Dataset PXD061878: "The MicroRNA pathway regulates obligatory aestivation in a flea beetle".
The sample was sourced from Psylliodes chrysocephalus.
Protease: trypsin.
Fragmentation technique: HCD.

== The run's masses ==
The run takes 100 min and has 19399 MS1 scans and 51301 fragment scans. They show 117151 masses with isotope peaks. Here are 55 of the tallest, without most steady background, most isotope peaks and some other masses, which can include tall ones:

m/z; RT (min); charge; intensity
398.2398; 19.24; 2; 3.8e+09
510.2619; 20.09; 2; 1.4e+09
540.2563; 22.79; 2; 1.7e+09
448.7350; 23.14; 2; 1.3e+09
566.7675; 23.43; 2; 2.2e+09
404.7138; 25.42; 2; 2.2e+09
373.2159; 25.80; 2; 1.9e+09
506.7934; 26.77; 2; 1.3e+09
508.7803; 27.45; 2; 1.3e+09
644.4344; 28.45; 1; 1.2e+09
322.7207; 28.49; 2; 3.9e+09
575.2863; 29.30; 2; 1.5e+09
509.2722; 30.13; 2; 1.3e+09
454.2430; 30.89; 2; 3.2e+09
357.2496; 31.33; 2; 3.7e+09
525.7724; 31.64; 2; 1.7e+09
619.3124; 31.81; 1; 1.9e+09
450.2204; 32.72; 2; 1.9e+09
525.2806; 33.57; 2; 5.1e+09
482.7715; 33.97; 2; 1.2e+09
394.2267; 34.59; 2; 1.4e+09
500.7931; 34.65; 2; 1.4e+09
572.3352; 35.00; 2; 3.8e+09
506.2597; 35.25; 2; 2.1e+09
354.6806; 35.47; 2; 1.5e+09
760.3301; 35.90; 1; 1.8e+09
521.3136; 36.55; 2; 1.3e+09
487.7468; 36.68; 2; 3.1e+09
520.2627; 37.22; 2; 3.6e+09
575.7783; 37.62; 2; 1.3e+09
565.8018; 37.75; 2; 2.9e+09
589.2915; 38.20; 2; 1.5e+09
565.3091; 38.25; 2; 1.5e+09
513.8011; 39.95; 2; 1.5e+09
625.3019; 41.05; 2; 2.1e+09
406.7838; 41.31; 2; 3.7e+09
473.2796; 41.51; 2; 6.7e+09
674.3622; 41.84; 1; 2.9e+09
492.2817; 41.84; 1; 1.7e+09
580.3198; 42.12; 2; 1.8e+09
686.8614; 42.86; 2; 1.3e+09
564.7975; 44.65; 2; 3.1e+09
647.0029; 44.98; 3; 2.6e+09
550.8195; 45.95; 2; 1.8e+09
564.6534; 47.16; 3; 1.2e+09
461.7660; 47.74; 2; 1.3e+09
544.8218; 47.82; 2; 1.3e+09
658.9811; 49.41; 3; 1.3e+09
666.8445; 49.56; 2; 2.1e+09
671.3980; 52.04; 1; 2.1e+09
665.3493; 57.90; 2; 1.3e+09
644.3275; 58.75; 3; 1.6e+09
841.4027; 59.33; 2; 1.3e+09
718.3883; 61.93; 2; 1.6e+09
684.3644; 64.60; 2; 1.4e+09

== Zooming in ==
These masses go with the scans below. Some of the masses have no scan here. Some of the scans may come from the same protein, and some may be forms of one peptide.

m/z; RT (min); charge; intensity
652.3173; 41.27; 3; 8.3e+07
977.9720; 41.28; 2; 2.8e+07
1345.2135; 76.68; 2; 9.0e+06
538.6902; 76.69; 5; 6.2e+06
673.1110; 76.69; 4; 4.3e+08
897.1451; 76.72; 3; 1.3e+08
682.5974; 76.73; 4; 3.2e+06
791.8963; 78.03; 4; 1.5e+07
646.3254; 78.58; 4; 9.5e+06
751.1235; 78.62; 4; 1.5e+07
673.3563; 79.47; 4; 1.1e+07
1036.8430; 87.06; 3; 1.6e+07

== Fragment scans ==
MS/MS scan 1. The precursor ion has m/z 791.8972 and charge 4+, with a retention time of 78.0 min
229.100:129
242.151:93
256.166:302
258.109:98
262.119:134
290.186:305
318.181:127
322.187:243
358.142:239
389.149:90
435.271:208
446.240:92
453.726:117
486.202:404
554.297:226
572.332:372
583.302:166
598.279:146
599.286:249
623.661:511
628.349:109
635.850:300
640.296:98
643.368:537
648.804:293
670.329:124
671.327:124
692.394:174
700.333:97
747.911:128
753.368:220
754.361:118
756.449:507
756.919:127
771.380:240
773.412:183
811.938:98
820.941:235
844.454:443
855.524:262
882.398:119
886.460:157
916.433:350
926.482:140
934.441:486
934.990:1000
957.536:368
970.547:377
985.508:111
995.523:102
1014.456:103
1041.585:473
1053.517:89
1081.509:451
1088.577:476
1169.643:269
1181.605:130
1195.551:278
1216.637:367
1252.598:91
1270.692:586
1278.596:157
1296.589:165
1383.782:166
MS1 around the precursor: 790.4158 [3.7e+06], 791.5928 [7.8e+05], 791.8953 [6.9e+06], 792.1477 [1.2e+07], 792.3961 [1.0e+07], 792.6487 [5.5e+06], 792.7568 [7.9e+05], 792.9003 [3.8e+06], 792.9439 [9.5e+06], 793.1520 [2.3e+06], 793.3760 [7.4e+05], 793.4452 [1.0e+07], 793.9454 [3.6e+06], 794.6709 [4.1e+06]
Interpretation: [+57.0215]-LFQHSTYFNTPMEQITQADVLAHLFR [0.70]; else other [0.30]
Protein: Uncharacterized protein (PSYICH_LOCUS1754, A0A9P0CJC7), if the peptide is right
Marked peaks:
y2: 322.187
y3: 435.271
y4: 572.332
y5: 643.368
y6: 756.449
y7: 855.524
y8: 970.547
y9: 1041.585
y10: 1169.643
y11: 1270.692
y11++: 635.850
y12: 1383.782
y12++: 692.394
y14++: 820.941
y15++: 886.460
y16++: 934.990
y16+++: 623.661
y17++: 985.508
b2: 318.181
b3: 446.240
b4: 583.302
b5: 670.329
b6: 771.380
b7: 934.441
b8: 1081.509
b9: 1195.551
b9++: 598.279
b10: 1296.589
b10++: 648.804
y13-NH3++: 747.911
y14-H2O++: 811.938
y16-NH3++: 926.482
b6-H2O: 753.368
b7-H2O: 916.433
b10-H2O: 1278.596
b10-NH3++: 640.296
b14-H2O++: 882.398
b21-H2O++: 1252.598
a2: 290.186
a8: 1053.517
internal PM: 229.100
internal QI: 242.151
internal EQ: 258.109
internal FN: 262.119
internal PME: 358.142
internal MEQ: 389.149
internal PMEQ: 486.202
internal PMEQI: 599.286
internal PMEQIT: 700.333

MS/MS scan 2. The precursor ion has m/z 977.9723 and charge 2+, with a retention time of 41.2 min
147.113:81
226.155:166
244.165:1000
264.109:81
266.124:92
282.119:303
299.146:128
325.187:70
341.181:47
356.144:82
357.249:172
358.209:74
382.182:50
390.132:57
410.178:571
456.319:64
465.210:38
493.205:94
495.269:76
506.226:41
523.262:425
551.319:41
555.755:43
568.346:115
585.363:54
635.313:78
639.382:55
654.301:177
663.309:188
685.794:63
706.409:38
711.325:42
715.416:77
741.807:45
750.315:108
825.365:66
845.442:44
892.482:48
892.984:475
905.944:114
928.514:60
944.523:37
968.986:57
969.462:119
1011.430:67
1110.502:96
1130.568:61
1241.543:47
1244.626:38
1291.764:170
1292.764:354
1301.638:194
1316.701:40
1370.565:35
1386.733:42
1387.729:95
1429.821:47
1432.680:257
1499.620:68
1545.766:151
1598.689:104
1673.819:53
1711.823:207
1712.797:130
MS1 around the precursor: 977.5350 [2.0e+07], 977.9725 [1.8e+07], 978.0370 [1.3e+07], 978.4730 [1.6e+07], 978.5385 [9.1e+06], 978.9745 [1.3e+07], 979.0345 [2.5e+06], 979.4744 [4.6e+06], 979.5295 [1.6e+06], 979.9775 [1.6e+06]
Interpretation: SGHQIMGNGEVMEEVLPK [0.99]
Protein: Uncharacterized protein (PSYICH_LOCUS1754, A0A9P0CJC7)
Marked peaks:
y1: 147.113
y2: 244.165
y3: 357.249
y4: 456.319
y5: 585.363
y7: 845.442
y10: 1130.568
y11: 1244.626
y12: 1301.638
y13: 1432.680
y14: 1545.766
y15: 1673.819
y16++: 905.944
b3: 282.119
b4: 410.178
b5: 523.262
b6: 654.301
b7: 711.325
b8: 825.365
b10: 1011.430
b11: 1110.502
b11++: 555.755
b12: 1241.543
b13++: 685.794
b14: 1499.620
b14++: 750.315
b15: 1598.689
y2-H2O: 226.155
b3-H2O: 264.109
b14-NH3++: 741.807
a4: 382.182
a5: 495.269
precursor-NH3++: 969.462
internal HQ: 266.124
internal MEE: 390.132
Likely also present: VAPEEHPVLLTEAPLNPK (2+), giving y3 358.209, y5 568.346, y6 639.382, b6 663.309, y12 1291.764, b13 1386.733

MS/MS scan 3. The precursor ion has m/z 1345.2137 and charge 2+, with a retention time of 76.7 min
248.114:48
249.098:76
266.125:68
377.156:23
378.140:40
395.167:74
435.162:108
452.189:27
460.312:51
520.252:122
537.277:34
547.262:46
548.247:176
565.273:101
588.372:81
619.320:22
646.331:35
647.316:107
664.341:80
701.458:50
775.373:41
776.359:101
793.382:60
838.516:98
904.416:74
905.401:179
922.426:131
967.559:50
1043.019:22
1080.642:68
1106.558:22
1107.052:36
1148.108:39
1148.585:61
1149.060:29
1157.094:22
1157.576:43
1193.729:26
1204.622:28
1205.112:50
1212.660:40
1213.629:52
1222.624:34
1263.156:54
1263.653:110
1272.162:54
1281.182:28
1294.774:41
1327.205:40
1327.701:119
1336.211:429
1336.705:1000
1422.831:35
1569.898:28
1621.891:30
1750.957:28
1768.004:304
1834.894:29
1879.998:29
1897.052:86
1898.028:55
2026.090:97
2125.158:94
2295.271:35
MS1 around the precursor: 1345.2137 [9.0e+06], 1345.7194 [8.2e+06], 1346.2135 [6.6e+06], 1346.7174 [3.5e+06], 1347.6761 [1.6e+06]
Interpretation: QHEGIVEEPTFQTILEHIQTLVK [0.99]
Protein: Uncharacterized protein (PSYICH_LOCUS1754, A0A9P0CJC7)
Marked peaks:
y4: 460.312
y5: 588.372
y6: 701.458
y7: 838.516
y8: 967.559
y9: 1080.642
y10: 1193.729
y11: 1294.774
y12: 1422.831
y13: 1569.898
y15: 1768.004
y16: 1897.052
y17: 2026.090
y18: 2125.158
y20: 2295.271
y21++: 1212.660
y22++: 1281.182
b2: 266.125
b3: 395.167
b4: 452.189
b5: 565.273
b6: 664.341
b7: 793.382
b8: 922.426
b21++: 1222.624
b22++: 1272.162
b2-H2O: 248.114
b2-NH3: 249.098
b3-H2O: 377.156
b3-NH3: 378.140
b4-NH3: 435.162
b5-H2O: 547.262
b5-NH3: 548.247
b6-H2O: 646.331
b6-NH3: 647.316
b7-H2O: 775.373
b7-NH3: 776.359
b8-H2O: 904.416
b8-NH3: 905.401
b16-NH3: 1834.894
b18-NH3++: 1043.019
b19-H2O++: 1106.558
b19-NH3++: 1107.052
b20-NH3++: 1157.576
b21-H2O++: 1213.629
b22-H2O++: 1263.156
b22-NH3++: 1263.653
a5: 537.277
precursor-H2O++: 1336.211
precursor-NH3++: 1336.705

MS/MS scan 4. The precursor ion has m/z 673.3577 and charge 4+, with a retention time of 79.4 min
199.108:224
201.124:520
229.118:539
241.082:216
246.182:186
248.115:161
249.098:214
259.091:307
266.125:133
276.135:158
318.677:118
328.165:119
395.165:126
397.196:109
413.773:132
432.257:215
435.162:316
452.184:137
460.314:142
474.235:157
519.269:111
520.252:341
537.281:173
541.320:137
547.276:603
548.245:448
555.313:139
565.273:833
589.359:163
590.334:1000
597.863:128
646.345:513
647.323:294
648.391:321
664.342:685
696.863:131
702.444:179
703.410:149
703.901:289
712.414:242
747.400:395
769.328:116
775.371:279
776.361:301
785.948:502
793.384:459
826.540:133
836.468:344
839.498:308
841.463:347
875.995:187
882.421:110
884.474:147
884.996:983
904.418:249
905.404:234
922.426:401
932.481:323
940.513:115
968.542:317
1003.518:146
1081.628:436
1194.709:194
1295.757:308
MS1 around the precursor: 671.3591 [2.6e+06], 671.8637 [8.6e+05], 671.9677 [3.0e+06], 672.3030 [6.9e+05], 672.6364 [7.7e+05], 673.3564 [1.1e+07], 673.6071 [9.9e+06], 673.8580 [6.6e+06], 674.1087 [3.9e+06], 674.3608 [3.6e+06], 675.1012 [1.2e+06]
Against scan 3, this peptide measures about 0.99 Da heavier. Recurring here: that scan's b2, b3, b4, b5, b6, b7, b8 and y4. Shifted by that mass: scan 3's y5 to 589.359, y6 to 702.444, y7 to 839.498, y8 to 968.542, y9 to 1081.628.
Interpretation: QHEGIVEEPTFQTILEHIQ[+0.9840]TLVK [0.99]
Protein: Uncharacterized protein (PSYICH_LOCUS1754, A0A9P0CJC7)
Marked peaks:
y2: 246.182
y4: 460.314
y5: 589.359
y6: 702.444
y7: 839.498
y8: 968.542
y9: 1081.628
y9++: 541.320
y10: 1194.709
y10++: 597.863
y11: 1295.757
y11++: 648.391
y12++: 712.414
y13++: 785.948
y14++: 836.468
y15++: 884.996
y15+++: 590.334
b2: 266.125
b3: 395.165
b4: 452.184
b5: 565.273
b6: 664.342
b7: 793.384
b7++: 397.196
b8: 922.426
y12-H2O++: 703.410
y12-NH3++: 703.901
y15-H2O++: 875.995
y16-H2O++: 940.513
b2-H2O: 248.115
b2-NH3: 249.098
b4-NH3: 435.162
b5-NH3: 548.245
b6-NH3: 647.323
b7-H2O: 775.371
b7-NH3: 776.361
b8-H2O: 904.418
b8-NH3: 905.404
a5: 537.281
internal PT: 199.108
internal VE-CO: 201.124
internal VE: 229.118
internal EE-H2O: 241.082
internal EE: 259.091
internal FQ: 276.135
internal PTFQ: 474.235

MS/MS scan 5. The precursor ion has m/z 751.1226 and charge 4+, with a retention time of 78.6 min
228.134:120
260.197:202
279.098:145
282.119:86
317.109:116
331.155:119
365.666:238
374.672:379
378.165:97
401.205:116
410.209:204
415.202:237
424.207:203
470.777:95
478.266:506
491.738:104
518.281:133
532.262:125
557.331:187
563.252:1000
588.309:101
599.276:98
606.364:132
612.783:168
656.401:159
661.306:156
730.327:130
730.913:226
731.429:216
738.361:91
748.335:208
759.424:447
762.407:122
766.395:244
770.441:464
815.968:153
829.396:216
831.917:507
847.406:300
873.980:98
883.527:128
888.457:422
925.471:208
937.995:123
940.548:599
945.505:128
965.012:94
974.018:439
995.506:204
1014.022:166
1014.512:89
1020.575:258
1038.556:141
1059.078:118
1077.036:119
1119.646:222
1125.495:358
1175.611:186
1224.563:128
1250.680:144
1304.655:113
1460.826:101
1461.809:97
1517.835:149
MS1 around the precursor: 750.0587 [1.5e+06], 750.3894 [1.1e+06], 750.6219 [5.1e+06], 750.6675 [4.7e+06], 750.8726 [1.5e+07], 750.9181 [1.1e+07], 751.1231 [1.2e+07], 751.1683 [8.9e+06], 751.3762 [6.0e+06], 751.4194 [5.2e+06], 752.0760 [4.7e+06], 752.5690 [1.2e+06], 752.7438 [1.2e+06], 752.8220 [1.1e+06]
Interpretation: SGHLHESVYDVLMNLEHLYMIEELK isolated at M+2 [0.99]
Protein: Uncharacterized protein (PSYICH_LOCUS1754, A0A9P0CJC7)
Marked peaks:
y2: 260.197
y4: 518.281
y6: 762.407
y7: 925.471
y8: 1038.556
y9: 1175.611
y9++: 588.309
y10: 1304.655
y12++: 766.395
y13++: 831.917
y14++: 888.457
y15++: 937.995
y16++: 995.506
y17++: 1077.036
b3: 282.119
b5: 532.262
b6: 661.306
b6++: 331.155
b7: 748.335
b7++: 374.672
b8: 847.406
b8++: 424.207
b10: 1125.495
b10++: 563.252
b11: 1224.563
b11++: 612.783
b7-H2O: 730.327
b7-H2O++: 365.666
b8-H2O: 829.396
b8-H2O++: 415.202
internal NL: 228.134
internal YD: 279.098
internal VYD: 378.165

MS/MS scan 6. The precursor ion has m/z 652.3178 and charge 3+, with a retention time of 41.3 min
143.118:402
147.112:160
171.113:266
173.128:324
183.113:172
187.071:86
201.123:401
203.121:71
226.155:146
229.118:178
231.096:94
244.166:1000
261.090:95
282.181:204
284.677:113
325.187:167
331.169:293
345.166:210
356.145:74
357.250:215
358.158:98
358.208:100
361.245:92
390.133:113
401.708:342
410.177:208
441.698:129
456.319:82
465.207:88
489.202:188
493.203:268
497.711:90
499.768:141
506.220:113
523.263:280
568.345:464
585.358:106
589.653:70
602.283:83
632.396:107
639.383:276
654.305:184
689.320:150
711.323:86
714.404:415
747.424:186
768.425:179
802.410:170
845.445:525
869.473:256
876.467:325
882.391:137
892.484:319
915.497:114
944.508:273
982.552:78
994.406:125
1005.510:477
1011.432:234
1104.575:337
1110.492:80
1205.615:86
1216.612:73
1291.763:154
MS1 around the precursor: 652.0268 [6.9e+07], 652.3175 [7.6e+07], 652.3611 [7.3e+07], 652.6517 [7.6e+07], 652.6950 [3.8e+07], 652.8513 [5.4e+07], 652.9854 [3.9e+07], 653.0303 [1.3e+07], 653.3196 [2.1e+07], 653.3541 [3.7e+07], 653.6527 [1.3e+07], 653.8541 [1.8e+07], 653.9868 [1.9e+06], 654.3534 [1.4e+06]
Same neutral mass as scan 2, at another charge and at about the same time. Recurring here: that scan's b10, b11, y1, y2, y3, y4, y5 and y7.
Interpretation: SGHQIMGNGEVMEEVLPK [0.99]
Protein: Uncharacterized protein (PSYICH_LOCUS1754, A0A9P0CJC7)
Marked peaks:
y1: 147.112
y2: 244.166
y3: 357.250
y4: 456.319
y5: 585.358
y6: 714.404
y7: 845.445
y8: 944.508
b4: 410.177
b5: 523.263
b6: 654.305
b7: 711.323
b9: 882.391
b9++: 441.698
b10: 1011.432
b10++: 506.220
b11: 1110.492
y2-H2O: 226.155
b10-NH3: 994.406
b10-NH3++: 497.711
internal EEV: 358.158
internal MEE: 390.133
internal EVME: 489.202
Likely also present: VTVEEDGTITIK (2+), giving b2 201.123, y3 361.245, y6 632.396, y7 747.424, y8 876.467, y9 1005.510, y10 1104.575

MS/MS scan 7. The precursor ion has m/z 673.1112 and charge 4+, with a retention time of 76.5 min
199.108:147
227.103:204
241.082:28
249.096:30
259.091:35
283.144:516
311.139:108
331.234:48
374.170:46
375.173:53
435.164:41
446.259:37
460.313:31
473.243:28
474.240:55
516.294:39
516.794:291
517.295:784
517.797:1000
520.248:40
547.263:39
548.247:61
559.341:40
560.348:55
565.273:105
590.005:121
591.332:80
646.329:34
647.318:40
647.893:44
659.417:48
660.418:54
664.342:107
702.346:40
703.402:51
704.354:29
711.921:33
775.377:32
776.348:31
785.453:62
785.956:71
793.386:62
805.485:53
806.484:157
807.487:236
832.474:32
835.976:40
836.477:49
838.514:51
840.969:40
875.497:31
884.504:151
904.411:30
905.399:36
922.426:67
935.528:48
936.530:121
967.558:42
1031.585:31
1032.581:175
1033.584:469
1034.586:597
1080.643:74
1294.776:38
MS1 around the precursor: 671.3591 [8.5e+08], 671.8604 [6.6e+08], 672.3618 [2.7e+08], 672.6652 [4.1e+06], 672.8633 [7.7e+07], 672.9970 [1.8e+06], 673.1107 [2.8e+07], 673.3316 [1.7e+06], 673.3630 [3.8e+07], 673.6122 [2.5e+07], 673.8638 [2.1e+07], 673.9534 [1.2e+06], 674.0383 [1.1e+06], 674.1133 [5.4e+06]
Same neutral mass as scan 3, in a different charge state and at about the same time. Shared peaks include scan 3's b6, b7, b8, y4, y7, y8, y9 and y11.
Interpretation: QHEGIVEEPTFQTILEHIQTLVK [0.99]
Protein: Uncharacterized protein (PSYICH_LOCUS1754, A0A9P0CJC7)
Marked peaks:
y4: 460.313
y7: 838.514
y8: 967.558
y9: 1080.643
y11: 1294.776
y11++: 647.893
y12++: 711.921
y13++: 785.453
y14++: 835.976
y15++: 884.504
y15+++: 590.005
b5: 565.273
b5++: 283.144
b6: 664.342
b7: 793.386
b8: 922.426
y12-NH3++: 703.402
y15-H2O++: 875.497
b2-NH3: 249.096
b4-NH3: 435.164
b5-H2O: 547.263
b5-NH3: 548.247
b6-H2O: 646.329
b6-NH3: 647.318
b7-H2O: 775.377
b8-H2O: 904.411
b8-NH3: 905.399
y13++ 13C: 785.956
y14++ 13C: 836.477

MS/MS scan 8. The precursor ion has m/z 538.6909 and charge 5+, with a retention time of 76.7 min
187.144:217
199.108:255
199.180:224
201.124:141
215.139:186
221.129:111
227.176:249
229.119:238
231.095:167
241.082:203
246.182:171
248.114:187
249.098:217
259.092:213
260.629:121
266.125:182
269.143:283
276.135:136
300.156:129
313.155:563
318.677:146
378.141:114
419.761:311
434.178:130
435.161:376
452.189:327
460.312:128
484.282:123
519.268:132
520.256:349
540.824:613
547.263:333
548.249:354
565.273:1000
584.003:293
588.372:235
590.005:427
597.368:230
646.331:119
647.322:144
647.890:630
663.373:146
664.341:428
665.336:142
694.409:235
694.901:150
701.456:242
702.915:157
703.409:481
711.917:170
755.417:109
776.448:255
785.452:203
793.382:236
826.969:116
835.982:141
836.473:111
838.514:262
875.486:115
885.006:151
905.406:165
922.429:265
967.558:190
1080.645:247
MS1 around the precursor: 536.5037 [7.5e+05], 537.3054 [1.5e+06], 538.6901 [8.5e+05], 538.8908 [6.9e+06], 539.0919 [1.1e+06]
Same neutral mass as scan 7, at another charge and at about the same time. The peaks in common include that scan's y7, y8, y9, y11++, y12++, y13++, y14++ and y15+++.
Interpretation: QHEGIVEEPTFQTILEHIQTLVK [0.99]
Protein: Uncharacterized protein (PSYICH_LOCUS1754, A0A9P0CJC7)
Marked peaks:
y2: 246.182
y4: 460.312
y5: 588.372
y6: 701.456
y7: 838.514
y7++: 419.761
y8: 967.558
y8++: 484.282
y9: 1080.645
y9++: 540.824
y10++: 597.368
y11++: 647.890
y12++: 711.917
y13++: 785.452
y14++: 835.982
y15+++: 590.005
b2: 266.125
b4: 452.189
b5: 565.273
b6: 664.341
b7: 793.382
b8: 922.429
y12-H2O++: 702.915
y12-NH3++: 703.409
y13-H2O++: 776.448
y14-H2O++: 826.969
b2-H2O: 248.114
b2-NH3: 249.098
b3-NH3: 378.141
b4-H2O: 434.178
b4-NH3: 435.161
b5-H2O: 547.263
b5-NH3: 548.249
b6-H2O: 646.331
b8-NH3: 905.406
internal TI-CO: 187.144
internal PT: 199.108
internal IL-CO: 199.180
internal VE-CO: 201.124
internal TI: 215.139
internal IL: 227.176
internal VE: 229.119
internal EE-CO: 231.095
internal EE-H2O: 241.082
internal EE: 259.092
internal FQ: 276.135
internal EGI: 300.156

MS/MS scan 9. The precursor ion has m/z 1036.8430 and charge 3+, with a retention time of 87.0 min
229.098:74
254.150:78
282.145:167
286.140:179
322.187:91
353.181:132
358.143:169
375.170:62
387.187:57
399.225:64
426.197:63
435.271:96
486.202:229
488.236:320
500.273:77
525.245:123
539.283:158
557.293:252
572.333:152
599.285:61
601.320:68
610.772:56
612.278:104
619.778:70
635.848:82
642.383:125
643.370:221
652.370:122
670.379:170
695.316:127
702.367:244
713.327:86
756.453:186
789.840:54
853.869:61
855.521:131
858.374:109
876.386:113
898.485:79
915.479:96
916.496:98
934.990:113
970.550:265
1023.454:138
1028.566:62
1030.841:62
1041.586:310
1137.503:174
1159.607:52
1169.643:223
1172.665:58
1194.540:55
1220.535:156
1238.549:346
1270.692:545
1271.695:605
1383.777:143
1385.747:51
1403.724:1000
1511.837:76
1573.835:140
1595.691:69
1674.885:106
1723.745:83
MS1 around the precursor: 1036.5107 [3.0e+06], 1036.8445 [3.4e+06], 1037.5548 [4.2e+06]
Interpretation: LFQHSTYFN[+0.9840]TPMEQITQADVLAHLFR [0.60]; else LFQ[+0.9840]HSTYFNTPMEQITQADVLAHLFR [0.25]; else LFQHSTYFNTPMEQITQADVLAHLFR isolated at M+1 [0.05]
Protein: Uncharacterized protein (PSYICH_LOCUS1754, A0A9P0CJC7)
Marked peaks, assuming the first:
y2: 322.187
y3: 435.271
y4: 572.333
y5: 643.370
y6: 756.453
y7: 855.521
y8: 970.550
y9: 1041.586
y10: 1169.643
y11: 1270.692
y11++: 635.848
y12: 1383.777
y13: 1511.837
y16++: 934.990
b10-NH3++: 612.278
precursor-H2O+++: 1030.841
internal ADV: 286.140
internal PME: 358.143
internal ADVL: 399.225
internal PMEQ: 486.202
internal PMEQI: 599.285
y11 13C: 1271.695

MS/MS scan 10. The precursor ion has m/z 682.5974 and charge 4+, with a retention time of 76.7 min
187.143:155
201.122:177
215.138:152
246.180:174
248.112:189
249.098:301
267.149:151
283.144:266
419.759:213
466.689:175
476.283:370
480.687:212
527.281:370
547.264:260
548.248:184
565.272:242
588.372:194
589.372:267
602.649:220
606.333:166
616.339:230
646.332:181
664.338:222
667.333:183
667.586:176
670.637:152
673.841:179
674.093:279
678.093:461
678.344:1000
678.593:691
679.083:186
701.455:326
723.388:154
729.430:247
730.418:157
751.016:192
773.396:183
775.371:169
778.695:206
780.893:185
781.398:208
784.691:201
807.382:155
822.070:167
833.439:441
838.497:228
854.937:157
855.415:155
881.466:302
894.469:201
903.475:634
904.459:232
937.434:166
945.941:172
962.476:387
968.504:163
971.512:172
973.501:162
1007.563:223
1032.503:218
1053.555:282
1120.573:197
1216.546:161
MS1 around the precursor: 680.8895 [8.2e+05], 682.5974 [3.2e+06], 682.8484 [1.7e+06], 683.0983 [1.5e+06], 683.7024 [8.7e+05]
Interpretation: QHEGIVEEPTFQTILEHIQTLVK with a calcium ion in place of two protons (+37.947 Da) (unlocalised) [0.40]; else other [0.60]
Protein: Uncharacterized protein (PSYICH_LOCUS1754, A0A9P0CJC7), if the peptide is right
Marked peaks:
y2: 246.180
y5: 588.372
y6: 701.455
y7++: 419.759
y10++: 616.339
y14++: 854.937
y15++: 903.475
y15+++: 602.649
y17++: 1032.503
b5: 565.272
b5++: 283.144
b6: 664.338
y15-H2O++: 894.469
b2-H2O: 248.112
b2-NH3: 249.098
b5-H2O: 547.264
b5-NH3: 548.248
b6-H2O: 646.332
b7-H2O: 775.371
precursor-H2O++++: 678.093
precursor-NH3++++: 678.344
precursor-NH3++++ 13C: 678.593

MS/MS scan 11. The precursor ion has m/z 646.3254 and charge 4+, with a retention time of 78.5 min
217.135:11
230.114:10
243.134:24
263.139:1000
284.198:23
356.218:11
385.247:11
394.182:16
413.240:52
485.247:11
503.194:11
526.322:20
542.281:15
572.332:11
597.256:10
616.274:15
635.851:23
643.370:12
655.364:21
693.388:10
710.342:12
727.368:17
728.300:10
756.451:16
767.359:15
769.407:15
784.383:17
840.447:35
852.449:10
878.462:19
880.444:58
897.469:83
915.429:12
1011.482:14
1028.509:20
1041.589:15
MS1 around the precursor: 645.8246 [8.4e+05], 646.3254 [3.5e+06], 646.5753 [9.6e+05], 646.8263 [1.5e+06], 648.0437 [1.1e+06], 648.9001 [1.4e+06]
Interpretation: STYFNTPMEQITQADVLAHLFR [0.60]; else other [0.40]
Protein: Uncharacterized protein (PSYICH_LOCUS1754, A0A9P0CJC7), if the peptide is right
Marked peaks:
y4: 572.332
y5: 643.370
y6: 756.451
y9: 1041.589
y11++: 635.851

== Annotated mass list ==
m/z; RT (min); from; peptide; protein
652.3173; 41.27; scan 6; SGHQIMGNGEVMEEVLPK; Uncharacterized protein (A0A9P0CJC7)
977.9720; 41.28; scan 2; SGHQIMGNGEVMEEVLPK; Uncharacterized protein (A0A9P0CJC7)
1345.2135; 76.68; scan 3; QHEGIVEEPTFQTILEHIQTLVK; Uncharacterized protein (A0A9P0CJC7)
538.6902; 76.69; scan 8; QHEGIVEEPTFQTILEHIQTLVK; Uncharacterized protein (A0A9P0CJC7)
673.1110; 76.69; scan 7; QHEGIVEEPTFQTILEHIQTLVK; Uncharacterized protein (A0A9P0CJC7)
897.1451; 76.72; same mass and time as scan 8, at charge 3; QHEGIVEEPTFQTILEHIQTLVK; Uncharacterized protein (A0A9P0CJC7)
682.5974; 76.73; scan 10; QHEGIVEEPTFQTILEHIQTLVK with a calcium ion in place of two protons (+37.947 Da); the site is not settled (only a guess); Uncharacterized protein (A0A9P0CJC7), if the peptide is right
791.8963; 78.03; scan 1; [+57.0215]-LFQHSTYFNTPMEQITQADVLAHLFR (uncertain); Uncharacterized protein (A0A9P0CJC7), if the peptide is right
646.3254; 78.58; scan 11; STYFNTPMEQITQADVLAHLFR (uncertain); Uncharacterized protein (A0A9P0CJC7), if the peptide is right
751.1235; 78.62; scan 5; SGHLHESVYDVLMNLEHLYMIEELK isolated at M+2; Uncharacterized protein (A0A9P0CJC7)
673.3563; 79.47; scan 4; QHEGIVEEPTFQTILEHIQ[+0.9840]TLVK; Uncharacterized protein (A0A9P0CJC7)
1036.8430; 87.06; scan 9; LFQHSTYFN[+0.9840]TPMEQITQADVLAHLFR (modification uncertain); Uncharacterized protein (A0A9P0CJC7)

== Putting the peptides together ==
- Scans 2, 3, 4, 5, 6, 7, 8 and 9: 4 peptides of Uncharacterized protein (PSYICH_LOCUS1754, A0A9P0CJC7). These scans cover residues 89-180 of its 466 residues. Scans 1, 10 and 11 may belong here too.